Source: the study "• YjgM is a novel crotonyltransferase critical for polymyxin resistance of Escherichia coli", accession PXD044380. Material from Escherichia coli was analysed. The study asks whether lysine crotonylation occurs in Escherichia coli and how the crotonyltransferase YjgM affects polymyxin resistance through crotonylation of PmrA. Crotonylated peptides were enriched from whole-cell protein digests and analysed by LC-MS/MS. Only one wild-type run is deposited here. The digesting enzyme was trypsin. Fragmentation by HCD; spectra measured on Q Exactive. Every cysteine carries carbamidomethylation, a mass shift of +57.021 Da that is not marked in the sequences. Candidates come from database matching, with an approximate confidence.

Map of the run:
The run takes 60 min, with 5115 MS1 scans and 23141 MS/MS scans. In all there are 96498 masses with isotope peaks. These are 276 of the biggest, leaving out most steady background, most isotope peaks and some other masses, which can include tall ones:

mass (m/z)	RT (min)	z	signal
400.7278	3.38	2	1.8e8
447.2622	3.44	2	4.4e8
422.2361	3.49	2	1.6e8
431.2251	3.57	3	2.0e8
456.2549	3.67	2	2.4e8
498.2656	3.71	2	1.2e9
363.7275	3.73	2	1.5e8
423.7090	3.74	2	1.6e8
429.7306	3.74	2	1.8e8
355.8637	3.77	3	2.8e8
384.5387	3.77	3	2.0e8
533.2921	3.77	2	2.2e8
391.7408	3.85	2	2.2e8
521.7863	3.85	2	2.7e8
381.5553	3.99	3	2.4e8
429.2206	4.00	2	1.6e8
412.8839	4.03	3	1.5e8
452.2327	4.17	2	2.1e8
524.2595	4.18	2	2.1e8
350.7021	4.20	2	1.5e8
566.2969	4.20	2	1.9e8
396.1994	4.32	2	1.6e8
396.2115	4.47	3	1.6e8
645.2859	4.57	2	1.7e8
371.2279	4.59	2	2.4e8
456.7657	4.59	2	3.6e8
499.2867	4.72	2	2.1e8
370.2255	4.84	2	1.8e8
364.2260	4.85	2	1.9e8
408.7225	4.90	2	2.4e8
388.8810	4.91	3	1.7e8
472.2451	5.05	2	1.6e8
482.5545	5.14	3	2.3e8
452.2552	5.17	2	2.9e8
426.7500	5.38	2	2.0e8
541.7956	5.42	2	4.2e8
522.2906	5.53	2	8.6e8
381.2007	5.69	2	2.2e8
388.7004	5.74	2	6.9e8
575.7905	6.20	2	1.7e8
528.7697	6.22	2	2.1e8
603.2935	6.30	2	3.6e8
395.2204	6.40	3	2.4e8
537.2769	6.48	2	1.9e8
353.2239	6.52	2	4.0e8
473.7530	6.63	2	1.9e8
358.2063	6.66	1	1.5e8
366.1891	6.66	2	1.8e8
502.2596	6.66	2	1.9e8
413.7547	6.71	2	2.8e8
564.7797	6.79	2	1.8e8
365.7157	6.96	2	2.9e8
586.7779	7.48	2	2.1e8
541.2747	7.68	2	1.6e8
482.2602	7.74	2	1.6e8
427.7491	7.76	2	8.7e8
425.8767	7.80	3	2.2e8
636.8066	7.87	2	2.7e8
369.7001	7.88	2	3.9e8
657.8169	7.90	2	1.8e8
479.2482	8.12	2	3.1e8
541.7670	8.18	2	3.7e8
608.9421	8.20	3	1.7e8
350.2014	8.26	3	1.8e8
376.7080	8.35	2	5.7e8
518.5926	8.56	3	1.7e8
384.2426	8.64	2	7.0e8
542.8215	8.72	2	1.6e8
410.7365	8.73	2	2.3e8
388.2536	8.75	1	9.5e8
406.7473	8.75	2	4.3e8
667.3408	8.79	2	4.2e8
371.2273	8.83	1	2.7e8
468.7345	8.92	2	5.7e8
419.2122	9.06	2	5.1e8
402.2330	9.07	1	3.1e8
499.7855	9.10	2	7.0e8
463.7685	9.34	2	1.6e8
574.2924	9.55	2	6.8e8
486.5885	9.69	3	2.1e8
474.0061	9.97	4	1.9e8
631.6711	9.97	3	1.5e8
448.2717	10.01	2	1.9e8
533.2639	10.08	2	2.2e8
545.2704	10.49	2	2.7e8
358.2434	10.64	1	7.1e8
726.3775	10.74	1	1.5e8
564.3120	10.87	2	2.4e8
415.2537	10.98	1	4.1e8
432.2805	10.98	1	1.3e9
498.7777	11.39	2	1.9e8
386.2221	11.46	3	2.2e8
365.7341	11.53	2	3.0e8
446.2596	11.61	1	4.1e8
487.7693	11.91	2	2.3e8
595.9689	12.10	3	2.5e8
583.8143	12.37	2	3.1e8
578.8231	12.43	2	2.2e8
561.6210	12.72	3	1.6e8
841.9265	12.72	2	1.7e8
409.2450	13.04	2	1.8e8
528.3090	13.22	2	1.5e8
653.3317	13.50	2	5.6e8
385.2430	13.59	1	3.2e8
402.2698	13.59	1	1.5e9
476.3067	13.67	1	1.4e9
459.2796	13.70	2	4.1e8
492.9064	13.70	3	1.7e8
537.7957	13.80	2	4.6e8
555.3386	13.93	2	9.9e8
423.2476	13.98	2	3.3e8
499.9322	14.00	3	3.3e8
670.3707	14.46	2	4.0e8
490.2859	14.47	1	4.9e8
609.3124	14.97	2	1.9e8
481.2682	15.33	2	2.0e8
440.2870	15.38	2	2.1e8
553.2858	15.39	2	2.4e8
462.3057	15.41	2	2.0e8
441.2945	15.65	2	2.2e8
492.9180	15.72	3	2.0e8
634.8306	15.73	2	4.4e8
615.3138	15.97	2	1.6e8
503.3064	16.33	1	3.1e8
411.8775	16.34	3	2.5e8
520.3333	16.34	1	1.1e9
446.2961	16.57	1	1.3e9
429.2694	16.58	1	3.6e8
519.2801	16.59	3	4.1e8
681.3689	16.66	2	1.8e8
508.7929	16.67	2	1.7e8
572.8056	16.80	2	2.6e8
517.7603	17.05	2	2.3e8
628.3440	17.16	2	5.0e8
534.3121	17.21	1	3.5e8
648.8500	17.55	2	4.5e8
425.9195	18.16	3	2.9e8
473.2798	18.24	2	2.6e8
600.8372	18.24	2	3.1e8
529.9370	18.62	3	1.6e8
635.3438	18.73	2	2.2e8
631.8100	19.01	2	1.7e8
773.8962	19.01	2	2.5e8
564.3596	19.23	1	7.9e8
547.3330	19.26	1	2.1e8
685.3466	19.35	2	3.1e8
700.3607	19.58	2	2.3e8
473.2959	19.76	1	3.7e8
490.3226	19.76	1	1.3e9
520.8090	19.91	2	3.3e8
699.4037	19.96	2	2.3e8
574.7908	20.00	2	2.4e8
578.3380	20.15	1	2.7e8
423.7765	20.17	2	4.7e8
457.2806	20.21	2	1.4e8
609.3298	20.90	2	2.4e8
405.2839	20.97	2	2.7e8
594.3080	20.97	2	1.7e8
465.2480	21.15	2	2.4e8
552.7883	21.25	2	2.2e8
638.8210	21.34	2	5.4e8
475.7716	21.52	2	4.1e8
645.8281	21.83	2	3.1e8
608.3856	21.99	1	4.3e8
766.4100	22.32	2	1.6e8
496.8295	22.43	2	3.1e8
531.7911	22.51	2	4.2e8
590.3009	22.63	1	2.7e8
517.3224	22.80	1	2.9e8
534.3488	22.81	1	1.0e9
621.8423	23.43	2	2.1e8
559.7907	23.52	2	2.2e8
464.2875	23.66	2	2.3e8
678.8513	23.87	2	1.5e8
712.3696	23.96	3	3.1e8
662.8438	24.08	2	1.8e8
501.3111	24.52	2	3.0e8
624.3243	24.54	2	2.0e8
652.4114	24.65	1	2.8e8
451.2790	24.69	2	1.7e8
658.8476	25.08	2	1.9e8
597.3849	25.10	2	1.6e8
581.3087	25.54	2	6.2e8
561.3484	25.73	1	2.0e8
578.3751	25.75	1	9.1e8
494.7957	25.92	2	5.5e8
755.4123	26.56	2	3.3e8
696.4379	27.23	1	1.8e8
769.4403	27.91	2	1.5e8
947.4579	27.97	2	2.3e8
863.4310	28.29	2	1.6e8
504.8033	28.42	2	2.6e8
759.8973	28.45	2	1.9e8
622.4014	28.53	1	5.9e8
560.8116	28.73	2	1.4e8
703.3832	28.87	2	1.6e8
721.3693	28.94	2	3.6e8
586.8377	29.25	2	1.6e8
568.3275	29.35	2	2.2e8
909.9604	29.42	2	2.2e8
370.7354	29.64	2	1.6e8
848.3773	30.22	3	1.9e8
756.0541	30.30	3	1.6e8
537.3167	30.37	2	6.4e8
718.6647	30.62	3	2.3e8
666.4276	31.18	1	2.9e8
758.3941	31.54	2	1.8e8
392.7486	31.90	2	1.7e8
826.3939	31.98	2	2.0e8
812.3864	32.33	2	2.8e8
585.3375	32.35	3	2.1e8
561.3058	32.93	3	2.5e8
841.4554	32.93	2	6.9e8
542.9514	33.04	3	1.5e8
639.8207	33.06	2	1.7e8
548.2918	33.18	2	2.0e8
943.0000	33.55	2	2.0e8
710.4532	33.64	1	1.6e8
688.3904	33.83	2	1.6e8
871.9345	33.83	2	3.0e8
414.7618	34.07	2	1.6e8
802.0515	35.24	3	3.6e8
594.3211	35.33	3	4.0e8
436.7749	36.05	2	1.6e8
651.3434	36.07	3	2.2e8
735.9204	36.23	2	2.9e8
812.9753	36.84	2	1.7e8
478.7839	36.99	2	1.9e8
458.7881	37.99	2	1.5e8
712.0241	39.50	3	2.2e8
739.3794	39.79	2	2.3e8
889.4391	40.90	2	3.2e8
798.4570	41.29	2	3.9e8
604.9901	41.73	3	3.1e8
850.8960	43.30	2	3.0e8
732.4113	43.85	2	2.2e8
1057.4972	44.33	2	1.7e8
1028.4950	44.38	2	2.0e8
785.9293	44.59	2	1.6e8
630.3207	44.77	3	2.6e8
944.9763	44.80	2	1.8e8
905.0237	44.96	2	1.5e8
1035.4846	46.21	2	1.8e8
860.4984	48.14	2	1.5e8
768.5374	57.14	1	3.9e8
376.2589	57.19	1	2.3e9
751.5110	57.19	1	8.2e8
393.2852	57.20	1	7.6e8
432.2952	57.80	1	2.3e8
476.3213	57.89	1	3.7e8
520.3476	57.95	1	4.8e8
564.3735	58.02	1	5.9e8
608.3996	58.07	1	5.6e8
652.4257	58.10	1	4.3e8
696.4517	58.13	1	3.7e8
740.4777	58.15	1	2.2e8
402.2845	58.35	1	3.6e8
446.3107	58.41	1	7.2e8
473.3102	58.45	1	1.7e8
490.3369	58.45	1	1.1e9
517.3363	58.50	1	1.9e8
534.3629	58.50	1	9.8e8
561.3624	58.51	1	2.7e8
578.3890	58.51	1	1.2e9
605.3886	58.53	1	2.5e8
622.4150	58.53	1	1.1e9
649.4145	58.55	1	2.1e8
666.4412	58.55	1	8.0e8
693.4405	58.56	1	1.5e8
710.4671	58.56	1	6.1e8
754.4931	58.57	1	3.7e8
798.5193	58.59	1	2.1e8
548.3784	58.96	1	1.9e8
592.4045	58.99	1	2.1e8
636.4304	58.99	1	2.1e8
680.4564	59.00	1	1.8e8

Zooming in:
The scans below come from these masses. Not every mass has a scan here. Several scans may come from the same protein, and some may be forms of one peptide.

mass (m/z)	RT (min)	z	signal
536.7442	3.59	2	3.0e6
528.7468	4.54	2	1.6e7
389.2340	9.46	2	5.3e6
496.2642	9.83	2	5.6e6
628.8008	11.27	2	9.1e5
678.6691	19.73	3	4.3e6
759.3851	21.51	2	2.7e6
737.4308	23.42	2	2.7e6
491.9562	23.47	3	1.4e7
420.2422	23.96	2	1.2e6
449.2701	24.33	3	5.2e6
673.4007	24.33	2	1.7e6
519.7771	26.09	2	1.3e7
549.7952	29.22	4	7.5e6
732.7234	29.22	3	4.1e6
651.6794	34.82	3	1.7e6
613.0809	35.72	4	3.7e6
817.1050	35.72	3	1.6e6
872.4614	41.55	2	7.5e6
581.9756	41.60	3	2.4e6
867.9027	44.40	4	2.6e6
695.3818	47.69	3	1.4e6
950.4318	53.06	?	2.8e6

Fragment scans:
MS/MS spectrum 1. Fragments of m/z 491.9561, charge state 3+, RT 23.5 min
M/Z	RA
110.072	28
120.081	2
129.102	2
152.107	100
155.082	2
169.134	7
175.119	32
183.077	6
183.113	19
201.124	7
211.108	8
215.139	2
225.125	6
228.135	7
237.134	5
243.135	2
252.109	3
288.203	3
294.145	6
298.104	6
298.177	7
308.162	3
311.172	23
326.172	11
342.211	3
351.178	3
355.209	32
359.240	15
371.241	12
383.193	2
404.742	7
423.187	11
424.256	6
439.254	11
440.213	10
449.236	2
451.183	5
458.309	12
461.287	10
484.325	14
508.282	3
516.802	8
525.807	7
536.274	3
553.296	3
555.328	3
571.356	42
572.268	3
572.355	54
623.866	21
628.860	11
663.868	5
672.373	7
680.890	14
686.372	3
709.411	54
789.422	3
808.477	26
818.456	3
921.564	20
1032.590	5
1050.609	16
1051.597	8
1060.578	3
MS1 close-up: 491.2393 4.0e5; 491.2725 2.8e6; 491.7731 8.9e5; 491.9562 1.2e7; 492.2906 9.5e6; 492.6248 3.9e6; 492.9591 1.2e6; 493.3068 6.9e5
Peptide call: LNK(cr)ELVHNVALR
Confidence: very high
Alternative assignments: n/a
Source protein: Large ribosomal subunit assembly factor BipA (bipA, P0A3B3)
Interpreted peaks: 110.07 immonium H | 175.12 y1 | 211.11 b2-NH3 | 215.14 internal-EL-CO | 225.13 internal-EL-H2O | 228.14 b2 | 237.13 internal-VH | 243.14 internal-EL | 252.11 internal-HN | 288.20 y2 | 298.18 internal-K(cr)E-CO | 308.16 internal-K(cr)E-H2O | 311.17 internal-NK(cr) | 326.17 internal-K(cr)E | 342.21 y3-NH3 | 351.18 internal-VHN | 355.21 y6^2 | 359.24 y3 | 404.74 y7^2 | 424.26 b3 | 439.25 internal-K(cr)EL | 440.21 internal-NK(cr)E | 458.31 y4 | 461.29 y8^2 | 516.80 y9-H2O^2 | 525.81 y9^2 | 536.27 b4-NH3 | 553.30 b4 | 555.33 y5-NH3 | 572.36 y5 | 623.87 y10^2 | 672.37 y11-NH3^2 | 680.89 y11^2 | 709.41 y6 | 808.48 y7 | 921.56 y8 | 1032.59 y9-H2O | 1050.61 y9

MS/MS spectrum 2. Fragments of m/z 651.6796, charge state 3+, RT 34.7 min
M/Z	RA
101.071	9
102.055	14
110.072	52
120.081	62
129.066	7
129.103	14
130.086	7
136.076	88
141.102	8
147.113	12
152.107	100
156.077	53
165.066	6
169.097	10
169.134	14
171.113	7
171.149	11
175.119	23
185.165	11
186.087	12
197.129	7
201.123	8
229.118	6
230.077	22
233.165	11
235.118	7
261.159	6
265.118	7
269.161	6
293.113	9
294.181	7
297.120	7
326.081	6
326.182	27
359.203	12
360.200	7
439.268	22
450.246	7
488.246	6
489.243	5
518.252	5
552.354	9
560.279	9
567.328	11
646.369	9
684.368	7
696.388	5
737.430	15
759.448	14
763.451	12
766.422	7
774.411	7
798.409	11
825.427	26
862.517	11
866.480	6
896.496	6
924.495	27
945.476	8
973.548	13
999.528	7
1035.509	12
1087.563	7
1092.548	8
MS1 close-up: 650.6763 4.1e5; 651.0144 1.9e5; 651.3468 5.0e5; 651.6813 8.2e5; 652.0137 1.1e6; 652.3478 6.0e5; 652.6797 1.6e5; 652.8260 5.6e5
Peptide call: LFLGHGAEVYEGQIIGIH
Confidence: very high
Alternative assignments: n/a
Source protein: Large ribosomal subunit assembly factor BipA (bipA, P0A3B3)
Interpreted peaks: 101.07 immonium Q | 102.06 immonium E | 110.07 immonium H | 120.08 immonium F | 129.07 internal-GA | 136.08 immonium Y | 156.08 y1 | 171.11 internal-LG | 186.09 internal-GQ | 201.12 internal-EV-CO | 229.12 internal-EV | 233.17 a2 | 261.16 b2 | 265.12 internal-YE-CO | 269.16 y2 | 293.11 internal-YE | 326.18 y3 | 439.27 y4 | 552.35 y5 | 696.39 b7 | 737.43 y7 | 825.43 b8 | 866.48 y8 | 896.50 a9 | 924.50 b9 | 1087.56 b10

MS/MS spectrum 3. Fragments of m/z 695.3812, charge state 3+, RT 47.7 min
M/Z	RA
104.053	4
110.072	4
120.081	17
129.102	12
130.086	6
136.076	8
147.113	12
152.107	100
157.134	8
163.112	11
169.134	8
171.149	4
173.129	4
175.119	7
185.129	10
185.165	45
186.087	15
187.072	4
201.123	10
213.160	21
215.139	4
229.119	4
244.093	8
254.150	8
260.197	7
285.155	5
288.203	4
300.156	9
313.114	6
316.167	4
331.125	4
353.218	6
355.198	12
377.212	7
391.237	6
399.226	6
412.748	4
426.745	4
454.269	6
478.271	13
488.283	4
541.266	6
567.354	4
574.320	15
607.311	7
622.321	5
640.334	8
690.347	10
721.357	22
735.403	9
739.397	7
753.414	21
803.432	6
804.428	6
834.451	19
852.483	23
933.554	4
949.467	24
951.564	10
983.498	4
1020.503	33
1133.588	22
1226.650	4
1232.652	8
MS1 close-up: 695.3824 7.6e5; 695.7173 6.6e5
Peptide call: LVGETGK(cr)VVLADINESMLK
Confidence: very high
Alternative assignments: n/a
Source protein: Ubiquinone/menaquinone biosynthesis C-methyltransferase UbiE (ubiE, P0A888)
Interpreted peaks: 104.05 immonium M | 129.10 y1-H2O | 130.09 y1-NH3 | 147.11 y1 | 157.13 internal-LA-CO | 185.13 internal-LA | 185.17 a2 | 187.07 internal-GE | 201.12 internal-DI-CO | 213.16 b2 | 229.12 internal-DI | 244.09 internal-NE | 254.15 internal-GK(cr) | 260.20 y2 | 300.16 internal-LAD | 313.11 internal-NES-H2O | 331.13 internal-NES | 353.22 internal-GK(cr)V | 355.20 internal-TGK(cr) | 377.21 b7^2 | 391.24 y3 | 399.23 b4 | 426.75 b8^2 | 454.27 internal-TGK(cr)V | 478.27 y4 | 607.31 y5 | 721.36 y6 | 735.40 b7-H2O | 753.41 b7 | 852.48 b8 | 949.47 y8 | 1020.50 y9 | 1133.59 y10 | 1232.65 y11

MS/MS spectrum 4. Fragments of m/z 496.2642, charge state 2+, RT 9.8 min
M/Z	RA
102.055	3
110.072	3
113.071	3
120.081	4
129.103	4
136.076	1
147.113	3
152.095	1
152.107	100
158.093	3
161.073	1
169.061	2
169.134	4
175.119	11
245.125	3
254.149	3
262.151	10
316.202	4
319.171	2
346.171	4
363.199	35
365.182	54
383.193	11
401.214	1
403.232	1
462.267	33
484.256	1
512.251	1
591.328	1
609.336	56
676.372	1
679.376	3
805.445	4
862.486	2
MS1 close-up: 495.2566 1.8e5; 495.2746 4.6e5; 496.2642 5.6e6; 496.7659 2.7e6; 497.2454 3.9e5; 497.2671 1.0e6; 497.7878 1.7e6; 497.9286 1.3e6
Peptide call: EGK(cr)FVTSR
Confidence: very high
Alternative assignments: n/a
Source protein: Large ribosomal subunit assembly factor BipA (bipA, P0A3B3)
Interpreted peaks: 102.06 a1 | 120.08 immonium F | 158.09 y1-NH3 | 169.06 b2-H2O | 175.12 y1 | 245.13 y2-NH3 | 254.15 internal-GK(cr) | 262.15 y2 | 346.17 y3-NH3 | 363.20 y3 | 365.18 b3-H2O | 383.19 b3 | 403.23 y6^2 | 462.27 y4 | 512.25 b4-H2O | 591.33 y5-H2O | 609.34 y5 | 862.49 y7

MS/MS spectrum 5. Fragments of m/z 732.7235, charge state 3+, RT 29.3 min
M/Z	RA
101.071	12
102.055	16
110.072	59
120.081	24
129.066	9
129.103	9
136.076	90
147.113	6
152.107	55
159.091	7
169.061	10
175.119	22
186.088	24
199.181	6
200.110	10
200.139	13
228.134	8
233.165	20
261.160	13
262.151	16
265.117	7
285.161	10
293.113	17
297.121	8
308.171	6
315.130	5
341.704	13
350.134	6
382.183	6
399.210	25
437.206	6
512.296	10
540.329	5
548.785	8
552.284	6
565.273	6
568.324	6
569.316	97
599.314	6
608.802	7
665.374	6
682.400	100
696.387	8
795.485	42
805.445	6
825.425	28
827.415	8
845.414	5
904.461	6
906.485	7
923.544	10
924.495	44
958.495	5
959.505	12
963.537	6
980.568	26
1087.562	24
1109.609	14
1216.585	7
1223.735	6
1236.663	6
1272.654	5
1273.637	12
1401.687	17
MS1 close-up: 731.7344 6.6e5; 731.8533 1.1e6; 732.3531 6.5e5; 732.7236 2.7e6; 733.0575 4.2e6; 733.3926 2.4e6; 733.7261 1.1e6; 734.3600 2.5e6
Compared with scan 2, this peptide measures about 243.13 Da heavier. Recurring here: scan 2's b2, b7, b8, b9 and b10. Shifted by that mass: that scan's y1 to 399.21 (y3 here), y2 to 512.30 (y4 here), y3 to 569.32 (y5 here), y4 to 682.40 (y6 here), y5 to 795.49 (y7 here).
Peptide call: LFLGHGAEVYEGQIIGIHSR
Confidence: very high
Alternative assignments: n/a
Source protein: Large ribosomal subunit assembly factor BipA (bipA, P0A3B3)
Interpreted peaks: 101.07 immonium Q | 102.06 immonium E | 110.07 immonium H | 120.08 immonium F | 129.07 internal-GA | 136.08 immonium Y | 175.12 y1 | 186.09 internal-GQ | 200.11 y3^2 | 233.17 a2 | 261.16 b2 | 262.15 y2 | 265.12 internal-YE-CO | 285.16 y5^2 | 293.11 internal-YE | 297.12 internal-EGQ-H2O | 308.17 internal-LGH | 315.13 internal-EGQ | 341.70 y6^2 | 350.13 internal-YEG | 382.18 y3-NH3 | 399.21 y3 | 512.30 y4 | 540.33 a5 | 552.28 y5-NH3 | 568.32 b5 | 569.32 y5 | 608.80 b11^2 | 665.37 y6-NH3 | 682.40 y6 | 696.39 b7 | 795.49 y7 | 825.43 b8 | 906.49 b9-H2O | 923.54 y8 | 924.50 b9 | 959.51 b18-NH3^2 | 963.54 y9-NH3 | 980.57 y9 | 1087.56 b10 | 1109.61 y10 | 1216.59 b11 | 1272.65 y11 | 1273.64 b12 | 1401.69 b13

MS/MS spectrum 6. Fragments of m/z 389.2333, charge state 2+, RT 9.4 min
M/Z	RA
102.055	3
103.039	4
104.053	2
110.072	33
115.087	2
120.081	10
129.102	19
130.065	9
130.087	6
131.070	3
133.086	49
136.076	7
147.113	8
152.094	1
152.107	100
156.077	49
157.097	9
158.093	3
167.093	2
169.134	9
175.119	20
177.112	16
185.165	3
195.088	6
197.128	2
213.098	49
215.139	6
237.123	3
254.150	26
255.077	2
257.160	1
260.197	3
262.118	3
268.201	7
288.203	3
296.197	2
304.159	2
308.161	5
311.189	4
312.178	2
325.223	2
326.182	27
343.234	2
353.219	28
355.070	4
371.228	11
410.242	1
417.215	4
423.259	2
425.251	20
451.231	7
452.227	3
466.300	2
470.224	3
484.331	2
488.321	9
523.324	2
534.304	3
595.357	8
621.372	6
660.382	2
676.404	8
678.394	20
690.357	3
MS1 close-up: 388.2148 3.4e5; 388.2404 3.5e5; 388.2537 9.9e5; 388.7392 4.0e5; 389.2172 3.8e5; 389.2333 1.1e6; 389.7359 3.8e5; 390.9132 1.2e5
Peptide call: VGK(cr)VLGH
Confidence: high
Alternative assignments: n/a
Source protein: Large ribosomal subunit assembly factor BipA (bipA, P0A3B3)
Interpreted peaks: 110.07 immonium H | 129.10 a2 | 156.08 y1 | 157.10 b2 | 195.09 y2-H2O | 213.10 y2 | 311.19 y5^2 | 325.22 a3 | 326.18 y3 | 353.22 b3 | 425.25 y4 | 466.30 internal-GK(cr)VL | 621.37 y5 | 678.39 y6

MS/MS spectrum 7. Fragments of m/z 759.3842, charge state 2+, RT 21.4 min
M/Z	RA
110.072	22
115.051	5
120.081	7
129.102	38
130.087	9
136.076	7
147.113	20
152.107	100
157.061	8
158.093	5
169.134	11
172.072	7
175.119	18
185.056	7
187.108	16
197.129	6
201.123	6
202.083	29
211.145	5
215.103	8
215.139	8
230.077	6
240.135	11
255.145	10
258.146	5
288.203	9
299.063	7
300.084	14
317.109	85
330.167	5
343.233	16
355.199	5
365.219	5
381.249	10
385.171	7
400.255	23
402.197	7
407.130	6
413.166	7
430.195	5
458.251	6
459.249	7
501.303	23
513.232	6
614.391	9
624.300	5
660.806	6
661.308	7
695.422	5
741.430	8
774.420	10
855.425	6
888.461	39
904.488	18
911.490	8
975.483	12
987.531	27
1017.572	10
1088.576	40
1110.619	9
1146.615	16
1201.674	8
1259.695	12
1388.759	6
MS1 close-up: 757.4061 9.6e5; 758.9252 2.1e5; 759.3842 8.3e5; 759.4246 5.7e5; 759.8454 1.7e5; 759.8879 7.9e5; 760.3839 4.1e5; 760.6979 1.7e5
Peptide call: SNDLTVNCLTGK(cr)K
Confidence: very high
Alternative assignments: n/a
Source protein: Large ribosomal subunit assembly factor BipA (bipA, P0A3B3)
Interpreted peaks: 129.10 y1-H2O | 130.09 y1-NH3 | 147.11 y1 | 185.06 b2-NH3 | 197.13 internal-LT-H2O | 201.12 internal-TV | 202.08 b2 | 215.14 internal-LT | 230.08 internal-ND | 300.08 b3-NH3 | 317.11 b3 | 330.17 internal-DLT | 343.23 y2 | 355.20 internal-TGK(cr) | 400.26 y3 | 402.20 a4 | 413.17 b4-NH3 | 430.20 b4 | 501.30 y4 | 513.23 b5-H2O | 614.39 y5 | 774.42 y6 | 888.46 y7 | 987.53 y8 | 1088.58 y9

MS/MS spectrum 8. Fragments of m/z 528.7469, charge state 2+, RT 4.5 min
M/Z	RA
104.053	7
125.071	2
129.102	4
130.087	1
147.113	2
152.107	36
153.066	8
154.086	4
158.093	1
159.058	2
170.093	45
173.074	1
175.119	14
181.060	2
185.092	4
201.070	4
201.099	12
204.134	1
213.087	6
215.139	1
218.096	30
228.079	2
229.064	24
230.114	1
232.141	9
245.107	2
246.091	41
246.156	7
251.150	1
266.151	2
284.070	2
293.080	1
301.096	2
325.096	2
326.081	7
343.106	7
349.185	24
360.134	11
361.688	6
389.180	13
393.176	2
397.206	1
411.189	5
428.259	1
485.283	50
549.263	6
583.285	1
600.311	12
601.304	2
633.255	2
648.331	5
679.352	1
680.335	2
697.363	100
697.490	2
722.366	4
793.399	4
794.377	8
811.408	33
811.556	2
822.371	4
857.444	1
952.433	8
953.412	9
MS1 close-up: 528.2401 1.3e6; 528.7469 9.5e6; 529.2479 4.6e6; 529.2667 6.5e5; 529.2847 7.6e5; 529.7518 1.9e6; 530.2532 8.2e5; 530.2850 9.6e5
Peptide call: NMNPDGK(cr)GR
Confidence: very high
Alternative assignments: n/a
Source protein: Large ribosomal subunit assembly factor BipA (bipA, P0A3B3)
Interpreted peaks: 104.05 immonium M | 158.09 y1-NH3 | 175.12 y1 | 185.09 internal-PD-CO | 213.09 internal-PD | 218.10 a2 | 228.08 b2-H2O | 229.06 b2-NH3 | 232.14 y2 | 246.09 b2 | 343.11 b3-NH3 | 349.19 y6^2 | 360.13 b3 | 397.21 y7-H2O^2 | 428.26 y3 | 485.28 y4 | 583.29 y5-NH3 | 600.31 y5 | 679.35 y6-H2O | 680.34 y6-NH3 | 697.36 y6 | 793.40 y7-H2O | 794.38 y7-NH3 | 811.41 y7

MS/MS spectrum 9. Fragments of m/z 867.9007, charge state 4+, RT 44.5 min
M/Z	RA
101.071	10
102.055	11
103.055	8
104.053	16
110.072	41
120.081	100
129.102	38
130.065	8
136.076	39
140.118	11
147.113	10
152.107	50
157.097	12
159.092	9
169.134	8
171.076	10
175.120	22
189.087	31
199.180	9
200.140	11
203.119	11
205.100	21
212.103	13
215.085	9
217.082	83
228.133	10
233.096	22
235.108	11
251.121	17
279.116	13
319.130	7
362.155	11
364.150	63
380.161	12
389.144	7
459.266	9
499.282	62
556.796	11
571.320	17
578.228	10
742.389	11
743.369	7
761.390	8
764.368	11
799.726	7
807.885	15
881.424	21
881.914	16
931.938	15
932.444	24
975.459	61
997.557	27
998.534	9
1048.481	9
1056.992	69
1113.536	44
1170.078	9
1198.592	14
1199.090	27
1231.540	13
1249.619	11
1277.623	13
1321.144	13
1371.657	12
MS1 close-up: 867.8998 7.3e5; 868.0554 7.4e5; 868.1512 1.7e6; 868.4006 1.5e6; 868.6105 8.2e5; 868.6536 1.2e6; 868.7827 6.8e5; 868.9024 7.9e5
Peptide call: SEFMTMTSGTGLLYSTFSHYDDVRPGEVGQR
Confidence: very high
Alternative assignments: n/a
Source protein: Large ribosomal subunit assembly factor BipA (bipA, P0A3B3)
Interpreted peaks: 101.07 immonium Q | 102.06 immonium E | 104.05 immonium M | 110.07 immonium H | 120.08 immonium F | 129.10 internal-VG-CO | 136.08 immonium Y | 157.10 internal-VG | 175.12 y1 | 189.09 a2 | 205.10 internal-MT-CO | 215.09 internal-MT-H2O | 217.08 b2 | 233.10 internal-MT | 235.11 internal-FS | 251.12 internal-FM-CO | 279.12 internal-FM | 364.15 b3 | 459.27 y4 | 499.28 y9^2 | 556.80 y10^2 | 578.23 b5-H2O | 742.39 y7 | 764.37 y13^2 | 807.89 y14^2 | 881.42 y15^2 | 931.94 y16^2 | 932.44 y16^2 iso1 | 975.46 y17^2 | 997.56 y9 | 1048.48 y18-NH3^2 | 1056.99 y18^2 | 1113.54 y19^2 | 1170.08 y20^2 | 1198.59 y21^2 | 1199.09 y21^2 iso1 | 1277.62 y23^2 | 1321.14 y24^2 | 1371.66 y25^2

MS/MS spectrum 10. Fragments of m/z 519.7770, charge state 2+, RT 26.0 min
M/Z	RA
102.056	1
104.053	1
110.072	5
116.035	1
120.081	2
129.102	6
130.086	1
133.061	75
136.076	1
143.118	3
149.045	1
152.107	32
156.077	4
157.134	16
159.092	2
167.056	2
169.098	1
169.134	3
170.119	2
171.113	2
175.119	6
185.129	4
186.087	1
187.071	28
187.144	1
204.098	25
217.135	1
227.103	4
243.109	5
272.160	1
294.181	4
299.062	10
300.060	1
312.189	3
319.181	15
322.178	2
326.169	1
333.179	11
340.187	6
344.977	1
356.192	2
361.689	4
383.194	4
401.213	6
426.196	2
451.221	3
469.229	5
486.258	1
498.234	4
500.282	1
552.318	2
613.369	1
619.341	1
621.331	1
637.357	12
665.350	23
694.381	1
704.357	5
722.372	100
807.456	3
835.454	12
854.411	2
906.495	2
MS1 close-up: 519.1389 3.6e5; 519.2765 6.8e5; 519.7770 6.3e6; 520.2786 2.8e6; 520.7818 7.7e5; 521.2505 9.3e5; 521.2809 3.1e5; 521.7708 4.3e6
Peptide call: unknown

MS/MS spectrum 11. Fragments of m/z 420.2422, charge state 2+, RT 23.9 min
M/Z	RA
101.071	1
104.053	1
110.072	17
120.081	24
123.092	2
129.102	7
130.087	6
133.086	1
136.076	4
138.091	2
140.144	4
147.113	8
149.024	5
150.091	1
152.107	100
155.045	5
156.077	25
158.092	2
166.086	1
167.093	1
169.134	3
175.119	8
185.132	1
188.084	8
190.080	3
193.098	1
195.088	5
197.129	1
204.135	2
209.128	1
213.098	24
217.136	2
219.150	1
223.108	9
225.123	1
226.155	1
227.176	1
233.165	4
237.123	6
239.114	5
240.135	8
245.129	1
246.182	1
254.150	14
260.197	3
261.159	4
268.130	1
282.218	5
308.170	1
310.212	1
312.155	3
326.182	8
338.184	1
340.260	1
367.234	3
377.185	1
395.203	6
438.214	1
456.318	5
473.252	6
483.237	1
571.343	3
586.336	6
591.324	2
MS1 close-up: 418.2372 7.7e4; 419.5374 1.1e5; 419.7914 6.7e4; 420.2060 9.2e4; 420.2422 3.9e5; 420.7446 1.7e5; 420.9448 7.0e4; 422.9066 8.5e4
Peptide call: GK(cr)LFLGH
Confidence: high
Alternative assignments: n/a
Source protein: Large ribosomal subunit assembly factor BipA (bipA, P0A3B3)
Interpreted peaks: 110.07 immonium H | 120.08 immonium F | 156.08 y1 | 195.09 y2-H2O | 213.10 y2 | 226.16 a2 | 237.12 b2-NH3 | 254.15 b2 | 308.17 y3-H2O | 326.18 y3 | 367.23 b3 | 473.25 y4 | 586.34 y5

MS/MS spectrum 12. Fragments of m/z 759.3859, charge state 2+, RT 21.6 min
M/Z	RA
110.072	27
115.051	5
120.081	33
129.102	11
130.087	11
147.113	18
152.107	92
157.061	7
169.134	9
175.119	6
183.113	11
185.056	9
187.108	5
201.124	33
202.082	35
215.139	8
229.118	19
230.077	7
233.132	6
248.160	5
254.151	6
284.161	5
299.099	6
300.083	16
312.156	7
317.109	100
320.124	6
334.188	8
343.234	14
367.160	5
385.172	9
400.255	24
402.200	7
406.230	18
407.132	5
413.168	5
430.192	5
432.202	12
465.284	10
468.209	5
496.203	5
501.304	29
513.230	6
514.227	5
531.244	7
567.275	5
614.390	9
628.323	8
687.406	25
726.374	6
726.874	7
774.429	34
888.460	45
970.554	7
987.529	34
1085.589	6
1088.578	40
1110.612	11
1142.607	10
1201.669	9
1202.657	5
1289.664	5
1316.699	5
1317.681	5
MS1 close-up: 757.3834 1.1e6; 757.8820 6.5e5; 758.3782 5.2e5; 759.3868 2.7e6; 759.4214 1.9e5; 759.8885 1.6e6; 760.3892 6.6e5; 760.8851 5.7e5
Same precursor as scan 7 and at about the same time. The peaks in common include scan 7's y1, y2, y3, y4, y5, y7, y8 and y9.
Peptide call: SNDLTVNCLTGK(cr)K
Confidence: very high
Alternative assignments: n/a
Source protein: Large ribosomal subunit assembly factor BipA (bipA, P0A3B3)
Interpreted peaks: 129.10 y1-H2O | 130.09 y1-NH3 | 147.11 y1 | 183.11 internal-TV-H2O | 185.06 b2-NH3 | 201.12 internal-TV | 202.08 b2 | 215.14 internal-LT | 229.12 internal-DL | 230.08 internal-ND | 254.15 internal-GK(cr) | 299.10 b3-H2O | 300.08 b3-NH3 | 317.11 b3 | 343.23 y2 | 400.26 y3 | 402.20 a4 | 413.17 b4-NH3 | 430.19 b4 | 501.30 y4 | 513.23 b5-H2O | 531.24 b5 | 614.39 y5 | 888.46 y7 | 987.53 y8 | 1088.58 y9 | 1201.67 y10 | 1316.70 y11

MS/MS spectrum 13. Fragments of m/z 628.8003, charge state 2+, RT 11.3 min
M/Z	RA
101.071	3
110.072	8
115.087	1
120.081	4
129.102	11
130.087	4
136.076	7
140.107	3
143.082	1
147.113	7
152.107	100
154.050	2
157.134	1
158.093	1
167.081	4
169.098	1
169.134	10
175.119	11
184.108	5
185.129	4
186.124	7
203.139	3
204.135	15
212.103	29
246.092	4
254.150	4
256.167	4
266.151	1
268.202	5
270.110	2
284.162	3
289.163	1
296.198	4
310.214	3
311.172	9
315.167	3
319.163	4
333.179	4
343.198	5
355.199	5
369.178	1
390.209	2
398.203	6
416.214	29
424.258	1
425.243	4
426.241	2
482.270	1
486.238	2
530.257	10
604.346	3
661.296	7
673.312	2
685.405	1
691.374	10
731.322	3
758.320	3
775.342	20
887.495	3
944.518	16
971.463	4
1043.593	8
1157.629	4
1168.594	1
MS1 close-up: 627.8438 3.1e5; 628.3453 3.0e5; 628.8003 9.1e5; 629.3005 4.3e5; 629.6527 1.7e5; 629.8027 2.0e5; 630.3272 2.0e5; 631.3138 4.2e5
Peptide call: GDLK(cr)NMNPDGK
Confidence: very high
Alternative assignments: n/a
Source protein: Large ribosomal subunit assembly factor BipA (bipA, P0A3B3)
Interpreted peaks: 129.10 y1-H2O | 130.09 y1-NH3 | 147.11 y1 | 186.12 y2-H2O | 204.14 y2 | 270.11 internal-PDG | 319.16 y3 | 398.20 y4-H2O | 416.21 y4 | 424.26 internal-LK(cr)N | 425.24 internal-DLK(cr) | 486.24 y8^2 | 530.26 y5 | 661.30 y6 | 758.32 y7-NH3 | 775.34 y7 | 971.46 y8

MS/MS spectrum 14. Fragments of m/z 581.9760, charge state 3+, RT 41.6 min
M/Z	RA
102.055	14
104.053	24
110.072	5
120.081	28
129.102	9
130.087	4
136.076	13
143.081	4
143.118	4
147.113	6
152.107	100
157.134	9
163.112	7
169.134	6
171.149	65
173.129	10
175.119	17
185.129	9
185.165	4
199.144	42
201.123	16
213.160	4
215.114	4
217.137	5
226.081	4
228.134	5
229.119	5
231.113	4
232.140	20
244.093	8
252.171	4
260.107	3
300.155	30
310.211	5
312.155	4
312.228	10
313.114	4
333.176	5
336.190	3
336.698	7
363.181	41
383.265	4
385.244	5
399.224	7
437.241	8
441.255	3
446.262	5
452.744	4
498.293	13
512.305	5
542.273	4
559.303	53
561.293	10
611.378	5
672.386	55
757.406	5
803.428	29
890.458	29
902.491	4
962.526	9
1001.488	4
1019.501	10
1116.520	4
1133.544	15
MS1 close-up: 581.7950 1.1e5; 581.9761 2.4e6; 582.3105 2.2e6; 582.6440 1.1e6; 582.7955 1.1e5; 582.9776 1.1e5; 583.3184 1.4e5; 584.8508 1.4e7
Peptide call: VVLADINESMLK(cr)MGR
Confidence: very high
Alternative assignments: n/a
Source protein: Ubiquinone/menaquinone biosynthesis C-methyltransferase UbiE (ubiE, P0A888)
Interpreted peaks: 102.06 immonium E | 104.05 immonium M | 157.13 internal-LA-CO | 171.15 a2 | 175.12 y1 | 185.13 internal-LA | 185.17 internal-VL-CO | 199.14 b2 | 201.12 internal-DI-CO | 213.16 internal-VL | 215.11 y2-NH3 | 226.08 internal-NE-H2O | 228.13 internal-IN | 229.12 internal-DI | 232.14 y2 | 244.09 internal-NE | 300.16 internal-LAD | 310.21 internal-LK(cr) | 312.23 b3 | 336.70 y5^2 | 363.18 y3 | 383.27 b4 | 399.22 internal-VLAD | 441.26 internal-MLK(cr) | 498.29 b5 | 542.27 y4-NH3 | 559.30 y4 | 611.38 b6 | 672.39 y5 | 803.43 y6 | 890.46 y7 | 1001.49 y8-H2O | 1019.50 y8 | 1116.52 y9-NH3 | 1133.54 y9

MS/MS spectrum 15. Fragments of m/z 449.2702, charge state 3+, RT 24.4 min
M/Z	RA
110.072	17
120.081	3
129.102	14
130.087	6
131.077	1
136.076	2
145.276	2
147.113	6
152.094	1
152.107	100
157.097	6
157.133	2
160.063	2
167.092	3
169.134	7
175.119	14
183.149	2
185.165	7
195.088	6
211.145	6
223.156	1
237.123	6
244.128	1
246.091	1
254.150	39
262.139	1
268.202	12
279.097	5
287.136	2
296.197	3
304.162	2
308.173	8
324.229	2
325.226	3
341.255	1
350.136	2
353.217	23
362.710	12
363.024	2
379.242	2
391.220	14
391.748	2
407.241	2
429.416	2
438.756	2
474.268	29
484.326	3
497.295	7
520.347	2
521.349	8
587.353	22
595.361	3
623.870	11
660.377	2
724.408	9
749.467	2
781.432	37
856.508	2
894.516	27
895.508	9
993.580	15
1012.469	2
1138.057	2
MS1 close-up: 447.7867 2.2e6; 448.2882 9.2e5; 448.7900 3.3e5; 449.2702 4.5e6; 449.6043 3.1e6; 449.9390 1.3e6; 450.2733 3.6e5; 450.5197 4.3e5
Relative to scan 6, this peptide measures about 568.34 Da heavier. Recurring here: that scan's b2 and b3. Moved by the same mass, divided by the ion's charge: that scan's y1 to 724.41 (y6 here), y2 to 781.43 (y7 here), y3 to 894.52 (y8 here), y4 to 993.58 (y9 here), y5^2 to 595.36 (y10^2 here).
Peptide call: VGK(cr)VLGHLGLER
Confidence: very high
Alternative assignments: n/a
Source protein: Large ribosomal subunit assembly factor BipA (bipA, P0A3B3)
Interpreted peaks: 110.07 immonium H | 129.10 a2 | 157.10 b2 | 167.09 internal-GH-CO | 175.12 y1 | 195.09 internal-GH | 254.15 internal-GK(cr) | 268.20 internal-K(cr)V-CO | 287.14 y2-NH3 | 296.20 internal-K(cr)V | 304.16 y2 | 308.17 internal-LGH | 325.23 a3 | 353.22 b3 | 362.71 y6^2 | 391.22 y7^2 | 407.24 internal-VLGH | 438.76 y8-H2O^2 | 474.27 y4 | 497.30 y9^2 | 587.35 y5 | 595.36 y10^2 | 623.87 y11^2 | 724.41 y6 | 781.43 y7 | 894.52 y8 | 993.58 y9

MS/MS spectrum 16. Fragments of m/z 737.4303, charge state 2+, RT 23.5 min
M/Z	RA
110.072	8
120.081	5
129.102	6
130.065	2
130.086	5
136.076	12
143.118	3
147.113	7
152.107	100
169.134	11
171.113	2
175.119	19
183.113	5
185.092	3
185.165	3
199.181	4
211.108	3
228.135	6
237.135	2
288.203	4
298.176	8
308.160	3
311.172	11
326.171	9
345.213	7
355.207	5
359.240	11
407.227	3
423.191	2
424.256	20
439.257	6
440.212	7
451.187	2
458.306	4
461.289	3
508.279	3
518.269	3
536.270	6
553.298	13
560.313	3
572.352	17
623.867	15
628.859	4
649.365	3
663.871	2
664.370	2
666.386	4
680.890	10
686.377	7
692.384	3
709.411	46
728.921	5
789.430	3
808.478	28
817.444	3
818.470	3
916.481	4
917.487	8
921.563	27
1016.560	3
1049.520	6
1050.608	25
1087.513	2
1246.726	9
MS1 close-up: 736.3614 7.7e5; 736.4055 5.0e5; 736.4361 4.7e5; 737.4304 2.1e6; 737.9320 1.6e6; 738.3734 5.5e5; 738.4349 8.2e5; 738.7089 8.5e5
Same neutral mass as scan 1, in a different charge state and at about the same time. The peaks in common include that scan's y6, y6^2, y7, y8, y8^2, y9, y10^2 and y11^2.
Peptide call: LNK(cr)ELVHNVALR
Confidence: very high
Alternative assignments: n/a
Source protein: Large ribosomal subunit assembly factor BipA (bipA, P0A3B3)
Interpreted peaks: 110.07 immonium H | 143.12 internal-VA-CO | 171.11 internal-VA | 175.12 y1 | 211.11 b2-NH3 | 228.14 b2 | 237.14 internal-VH | 288.20 y2 | 298.18 internal-K(cr)E-CO | 308.16 internal-K(cr)E-H2O | 311.17 internal-NK(cr) | 326.17 internal-K(cr)E | 355.21 y6^2 | 359.24 y3 | 407.23 b3-NH3 | 424.26 b3 | 439.26 internal-K(cr)EL | 440.21 internal-NK(cr)E | 458.31 y4 | 461.29 y8^2 | 536.27 b4-NH3 | 553.30 b4 | 572.35 y5 | 623.87 y10^2 | 666.39 b5 | 680.89 y11^2 | 692.38 y6-NH3 | 709.41 y6 | 728.92 precursor-NH3^2 | 808.48 y7 | 921.56 y8 | 1016.56 b8 | 1050.61 y9 | 1246.73 y10

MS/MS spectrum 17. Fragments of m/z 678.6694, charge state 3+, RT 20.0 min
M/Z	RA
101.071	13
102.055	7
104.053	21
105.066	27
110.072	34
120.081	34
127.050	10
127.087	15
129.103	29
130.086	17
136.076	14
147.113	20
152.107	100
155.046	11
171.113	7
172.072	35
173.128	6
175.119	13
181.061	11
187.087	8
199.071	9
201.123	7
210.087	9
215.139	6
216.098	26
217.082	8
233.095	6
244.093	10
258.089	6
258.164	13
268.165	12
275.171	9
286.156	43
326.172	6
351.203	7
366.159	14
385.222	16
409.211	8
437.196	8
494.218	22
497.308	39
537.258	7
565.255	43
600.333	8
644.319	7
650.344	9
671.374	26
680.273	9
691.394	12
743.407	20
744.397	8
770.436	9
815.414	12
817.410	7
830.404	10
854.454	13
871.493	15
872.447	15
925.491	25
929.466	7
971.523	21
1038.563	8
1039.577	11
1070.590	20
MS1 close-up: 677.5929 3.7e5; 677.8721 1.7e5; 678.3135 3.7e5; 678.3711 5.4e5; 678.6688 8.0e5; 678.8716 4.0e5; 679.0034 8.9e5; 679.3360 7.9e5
Peptide call: SQETTHFGFQTVAK(cr)EQK
Confidence: very high
Alternative assignments: n/a
Source protein: Ubiquinone/menaquinone biosynthesis C-methyltransferase UbiE (ubiE, P0A888)
Interpreted peaks: 101.07 immonium Q | 102.06 immonium E | 110.07 immonium H | 120.08 immonium F | 129.10 y1-H2O | 130.09 y1-NH3 | 147.11 y1 | 199.07 b2-NH3 | 216.10 b2 | 275.17 y2 | 600.33 y4 | 671.37 y5 | 744.40 y12^2 | 770.44 y6 | 854.45 y7-NH3 | 871.49 y7

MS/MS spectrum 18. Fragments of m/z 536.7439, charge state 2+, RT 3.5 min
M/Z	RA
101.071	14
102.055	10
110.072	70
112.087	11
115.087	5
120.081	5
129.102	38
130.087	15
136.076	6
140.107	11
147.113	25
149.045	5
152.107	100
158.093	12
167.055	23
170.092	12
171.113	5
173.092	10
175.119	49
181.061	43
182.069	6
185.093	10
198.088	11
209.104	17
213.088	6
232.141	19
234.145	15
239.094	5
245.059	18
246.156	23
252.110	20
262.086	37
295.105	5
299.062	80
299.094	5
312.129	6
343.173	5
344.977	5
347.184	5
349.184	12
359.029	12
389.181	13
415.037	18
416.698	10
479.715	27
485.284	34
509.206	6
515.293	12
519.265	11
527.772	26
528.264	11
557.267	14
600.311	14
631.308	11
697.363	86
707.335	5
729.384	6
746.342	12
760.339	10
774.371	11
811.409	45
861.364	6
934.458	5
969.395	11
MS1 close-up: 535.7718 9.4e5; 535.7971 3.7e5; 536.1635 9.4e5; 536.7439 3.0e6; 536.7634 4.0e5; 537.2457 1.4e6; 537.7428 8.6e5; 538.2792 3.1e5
Relative to scan 8, the neutral mass is about 15.99 Da heavier. The peaks in common include scan 8's y1, y2, y4, y5, y6, y6^2 and y7. Shifted by that mass: scan 8's b2 to 262.09.
Peptide call: NM(ox)NPDGK(cr)GR
Confidence: very high
Alternative assignments: n/a
Source protein: Large ribosomal subunit assembly factor BipA (bipA, P0A3B3)
Interpreted peaks: 112.09 immonium R-NH3 | 158.09 y1-NH3 | 175.12 y1 | 198.09 b2-CH4SO | 232.14 y2 | 245.06 b2-NH3 | 262.09 b2 | 312.13 b3-CH4SO | 349.18 y6^2 | 485.28 y4 | 600.31 y5 | 697.36 y6 | 811.41 y7

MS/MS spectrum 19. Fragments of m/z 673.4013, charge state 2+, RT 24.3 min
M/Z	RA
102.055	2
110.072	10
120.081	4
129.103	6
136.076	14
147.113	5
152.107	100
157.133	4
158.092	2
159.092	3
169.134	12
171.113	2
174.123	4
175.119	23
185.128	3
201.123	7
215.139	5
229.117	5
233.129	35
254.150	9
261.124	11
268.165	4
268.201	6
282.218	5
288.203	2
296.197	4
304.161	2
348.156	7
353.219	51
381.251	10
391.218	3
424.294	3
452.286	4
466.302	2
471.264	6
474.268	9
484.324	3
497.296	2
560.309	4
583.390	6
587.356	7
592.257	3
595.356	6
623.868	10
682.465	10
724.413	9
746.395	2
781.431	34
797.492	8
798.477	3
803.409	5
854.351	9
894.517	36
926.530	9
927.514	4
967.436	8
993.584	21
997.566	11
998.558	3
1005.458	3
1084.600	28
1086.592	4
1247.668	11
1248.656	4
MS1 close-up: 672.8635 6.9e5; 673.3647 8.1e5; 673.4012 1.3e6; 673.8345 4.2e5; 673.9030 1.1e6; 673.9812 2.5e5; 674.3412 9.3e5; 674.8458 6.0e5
Same neutral mass as scan 15, in a different charge state and at about the same time. The peaks in common include that scan's y6, y7, y7^2, y8, y9, y9^2, y10^2 and y11^2.
Peptide call: VGK(cr)VLGHLGLER
Confidence: very high
Alternative assignments: n/a
Source protein: Large ribosomal subunit assembly factor BipA (bipA, P0A3B3)
Interpreted peaks: 102.06 immonium E | 110.07 immonium H | 129.10 a2 | 158.09 y1-NH3 | 175.12 y1 | 304.16 y2 | 353.22 b3 | 391.22 y7^2 | 424.29 a4 | 452.29 b4 | 466.30 internal-GK(cr)VL | 474.27 y4 | 497.30 y9^2 | 587.36 y5 | 595.36 y10^2 | 623.87 y11^2 | 724.41 y6 | 781.43 y7 | 894.52 y8 | 993.58 y9

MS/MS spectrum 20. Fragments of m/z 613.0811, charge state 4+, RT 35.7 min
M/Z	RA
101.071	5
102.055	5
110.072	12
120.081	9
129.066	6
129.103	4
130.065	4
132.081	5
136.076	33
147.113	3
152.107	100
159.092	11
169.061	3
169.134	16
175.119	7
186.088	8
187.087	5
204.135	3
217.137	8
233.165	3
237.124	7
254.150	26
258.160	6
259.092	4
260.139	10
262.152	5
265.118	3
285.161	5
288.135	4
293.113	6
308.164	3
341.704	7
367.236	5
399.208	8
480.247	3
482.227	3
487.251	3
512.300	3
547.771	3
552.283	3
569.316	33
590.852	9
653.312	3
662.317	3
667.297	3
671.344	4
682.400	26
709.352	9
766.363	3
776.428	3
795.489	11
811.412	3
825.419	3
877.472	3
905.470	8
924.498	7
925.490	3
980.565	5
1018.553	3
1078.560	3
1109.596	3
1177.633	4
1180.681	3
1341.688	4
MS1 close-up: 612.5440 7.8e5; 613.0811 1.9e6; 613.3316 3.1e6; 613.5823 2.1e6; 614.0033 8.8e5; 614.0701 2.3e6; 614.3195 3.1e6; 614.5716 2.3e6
Against scan 5, the neutral mass is about 253.15 Da heavier. The peaks in common include scan 5's y4, y5, y5^2, y6, y6^2, y7, y9 and y10. Moved by the same mass: scan 5's b8 to 1078.56 (b10 here), b9 to 1177.63 (b11 here).
Peptide call: GK(cr)LFLGHGAEVYEGQIIGIHSR
Confidence: very high
Alternative assignments: n/a
Source protein: Large ribosomal subunit assembly factor BipA (bipA, P0A3B3)
Interpreted peaks: 101.07 immonium Q | 102.06 immonium E | 110.07 immonium H | 120.08 immonium F | 129.07 internal-GA | 136.08 immonium Y | 175.12 y1 | 186.09 internal-GQ | 237.12 b2-NH3 | 254.15 b2 | 262.15 y2 | 265.12 internal-YE-CO | 285.16 y5^2 | 293.11 internal-YE | 341.70 y6^2 | 367.24 b3 | 399.21 y3 | 512.30 y4 | 552.28 b15^3 | 569.32 y5 | 682.40 y6 | 795.49 y7 | 980.57 y9 | 1078.56 b10 | 1109.60 y10 | 1177.63 b11

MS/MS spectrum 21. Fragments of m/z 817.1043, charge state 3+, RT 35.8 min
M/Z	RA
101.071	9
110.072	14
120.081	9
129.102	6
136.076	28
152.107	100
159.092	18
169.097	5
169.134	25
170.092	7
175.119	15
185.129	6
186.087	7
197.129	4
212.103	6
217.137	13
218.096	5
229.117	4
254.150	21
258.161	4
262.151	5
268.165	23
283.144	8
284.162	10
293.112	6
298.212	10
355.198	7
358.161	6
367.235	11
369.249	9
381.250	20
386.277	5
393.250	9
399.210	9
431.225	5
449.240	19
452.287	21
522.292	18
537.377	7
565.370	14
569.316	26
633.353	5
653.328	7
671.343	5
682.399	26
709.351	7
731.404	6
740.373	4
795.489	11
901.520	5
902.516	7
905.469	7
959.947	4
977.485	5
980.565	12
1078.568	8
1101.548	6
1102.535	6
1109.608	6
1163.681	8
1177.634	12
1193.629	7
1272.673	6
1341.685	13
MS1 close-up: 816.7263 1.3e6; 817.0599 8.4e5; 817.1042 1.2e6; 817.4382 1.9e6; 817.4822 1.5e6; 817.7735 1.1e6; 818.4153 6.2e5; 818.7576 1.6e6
Same neutral mass as scan 20, at another charge and at about the same time. The peaks in common include scan 20's y1, y2, y3, y5, y6, y7, y9 and y10.
Peptide call: GK(cr)LFLGHGAEVYEGQIIGIHSR
Confidence: very high
Alternative assignments: n/a
Source protein: Large ribosomal subunit assembly factor BipA (bipA, P0A3B3)
Interpreted peaks: 101.07 immonium Q | 110.07 immonium H | 120.08 immonium F | 136.08 immonium Y | 175.12 y1 | 254.15 b2 | 262.15 y2 | 367.24 b3 | 399.21 y3 | 569.32 y5 | 682.40 y6 | 795.49 y7 | 980.57 y9 | 1078.57 b10 | 1109.61 y10 | 1177.63 b11 | 1272.67 y11

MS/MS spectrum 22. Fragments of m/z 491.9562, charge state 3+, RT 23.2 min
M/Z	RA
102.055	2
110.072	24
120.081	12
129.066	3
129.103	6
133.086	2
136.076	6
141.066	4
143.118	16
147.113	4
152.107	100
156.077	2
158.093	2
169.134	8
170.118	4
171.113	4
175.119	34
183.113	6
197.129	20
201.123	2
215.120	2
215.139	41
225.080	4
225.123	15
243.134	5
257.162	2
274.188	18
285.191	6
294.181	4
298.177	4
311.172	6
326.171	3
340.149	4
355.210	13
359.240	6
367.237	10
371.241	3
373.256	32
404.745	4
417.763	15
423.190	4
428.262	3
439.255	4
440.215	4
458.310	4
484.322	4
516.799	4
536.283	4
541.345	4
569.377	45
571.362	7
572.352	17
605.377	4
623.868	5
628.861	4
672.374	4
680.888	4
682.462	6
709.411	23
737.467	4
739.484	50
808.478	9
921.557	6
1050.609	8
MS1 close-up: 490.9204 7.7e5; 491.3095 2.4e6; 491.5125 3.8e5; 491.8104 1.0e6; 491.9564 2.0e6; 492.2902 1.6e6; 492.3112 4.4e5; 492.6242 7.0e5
The same precursor as scan 1 and at about the same time. The peaks in common include scan 1's y6, y6^2, y7, y7^2, y8, y9, y10^2 and y11^2.
Peptide call: LNK(cr)ELVHNVALR
Confidence: very high
Alternative assignments: n/a
Source protein: Large ribosomal subunit assembly factor BipA (bipA, P0A3B3)
Interpreted peaks: 102.06 immonium E | 110.07 immonium H | 158.09 y1-NH3 | 175.12 y1 | 355.21 y6^2 | 359.24 y3 | 404.75 y7^2 | 439.26 internal-K(cr)EL | 440.22 internal-NK(cr)E | 458.31 y4 | 516.80 y9-H2O^2 | 572.35 y5 | 623.87 y10^2 | 672.37 y11-NH3^2 | 680.89 y11^2 | 709.41 y6 | 808.48 y7 | 921.56 y8 | 1050.61 y9

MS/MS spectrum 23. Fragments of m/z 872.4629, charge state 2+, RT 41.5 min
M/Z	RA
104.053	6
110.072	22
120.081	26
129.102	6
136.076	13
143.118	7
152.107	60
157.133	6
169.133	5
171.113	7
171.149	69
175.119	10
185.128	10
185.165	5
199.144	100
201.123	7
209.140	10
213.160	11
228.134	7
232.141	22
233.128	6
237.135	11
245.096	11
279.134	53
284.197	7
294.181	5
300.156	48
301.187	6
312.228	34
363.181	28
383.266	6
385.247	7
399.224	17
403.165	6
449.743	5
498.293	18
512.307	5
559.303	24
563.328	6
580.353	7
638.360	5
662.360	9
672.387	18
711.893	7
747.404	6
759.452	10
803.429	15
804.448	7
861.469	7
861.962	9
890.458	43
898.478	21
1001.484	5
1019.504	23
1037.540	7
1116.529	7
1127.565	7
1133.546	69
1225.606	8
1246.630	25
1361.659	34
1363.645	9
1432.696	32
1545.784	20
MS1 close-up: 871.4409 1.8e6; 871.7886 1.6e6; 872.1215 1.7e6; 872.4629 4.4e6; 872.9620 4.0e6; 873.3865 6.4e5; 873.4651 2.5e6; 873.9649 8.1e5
The same neutral mass as scan 14, in a different charge state and at about the same time. Shared peaks include scan 14's y2, y3, y4, y5, y6, y7, y8 and y9.
Peptide call: VVLADINESMLK(cr)MGR
Confidence: very high
Alternative assignments: n/a
Source protein: Ubiquinone/menaquinone biosynthesis C-methyltransferase UbiE (ubiE, P0A888)
Interpreted peaks: 104.05 immonium M | 157.13 internal-LA-CO | 171.15 a2 | 175.12 y1 | 185.13 internal-LA | 185.17 internal-VL-CO | 199.14 b2 | 213.16 internal-VL | 228.13 internal-IN | 232.14 y2 | 284.20 internal-VLA | 300.16 internal-LAD | 312.23 b3 | 363.18 y3 | 383.27 b4 | 399.22 internal-VLAD | 498.29 b5 | 559.30 y4 | 672.39 y5 | 803.43 y6 | 890.46 y7 | 1001.48 y8-H2O | 1019.50 y8 | 1116.53 y9-NH3 | 1133.55 y9 | 1246.63 y10 | 1361.66 y11 | 1432.70 y12 | 1545.78 y13

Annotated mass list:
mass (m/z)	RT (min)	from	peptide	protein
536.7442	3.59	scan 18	NM(ox)NPDGK(cr)GR	bipA
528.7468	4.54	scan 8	NMNPDGK(cr)GR	bipA
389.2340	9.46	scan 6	VGK(cr)VLGH	bipA
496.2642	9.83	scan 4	EGK(cr)FVTSR	bipA
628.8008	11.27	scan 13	GDLK(cr)NMNPDGK	bipA
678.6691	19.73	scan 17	SQETTHFGFQTVAK(cr)EQK	ubiE
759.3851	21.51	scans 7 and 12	SNDLTVNCLTGK(cr)K	bipA
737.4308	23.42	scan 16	LNK(cr)ELVHNVALR	bipA
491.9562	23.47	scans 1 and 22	LNK(cr)ELVHNVALR	bipA
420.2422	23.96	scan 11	GK(cr)LFLGH	bipA
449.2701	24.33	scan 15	VGK(cr)VLGHLGLER	bipA
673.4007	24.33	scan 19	VGK(cr)VLGHLGLER	bipA
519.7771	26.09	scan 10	unlabelled	-
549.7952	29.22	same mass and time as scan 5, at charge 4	LFLGHGAEVYEGQIIGIHSR	bipA
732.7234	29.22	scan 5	LFLGHGAEVYEGQIIGIHSR	bipA
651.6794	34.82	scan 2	LFLGHGAEVYEGQIIGIH	bipA
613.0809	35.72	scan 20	GK(cr)LFLGHGAEVYEGQIIGIHSR	bipA
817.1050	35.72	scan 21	GK(cr)LFLGHGAEVYEGQIIGIHSR	bipA
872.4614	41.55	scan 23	VVLADINESMLK(cr)MGR	ubiE
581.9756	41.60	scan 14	VVLADINESMLK(cr)MGR	ubiE
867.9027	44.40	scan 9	SEFMTMTSGTGLLYSTFSHYDDVRPGEVGQR	bipA
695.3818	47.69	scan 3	LVGETGK(cr)VVLADINESMLK	ubiE
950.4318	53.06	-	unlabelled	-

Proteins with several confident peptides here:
- Scans 1, 2, 4, 5, 6, 7, 8, 9, 11, 12, 13, 15, 16, 18, 19, 20, 21 and 22: 12 peptides of Large ribosomal subunit assembly factor BipA (bipA, P0A3B3). These scans cover residues 251-262, 322-329, 335-346, 424-436, 453-483 and 508-542 of its 607 residues.
- Scans 3, 14, 17 and 23: 3 peptides of Ubiquinone/menaquinone biosynthesis C-methyltransferase UbiE (ubiE, P0A888). These scans cover residues 5-21 and 84-105 of its 251 residues.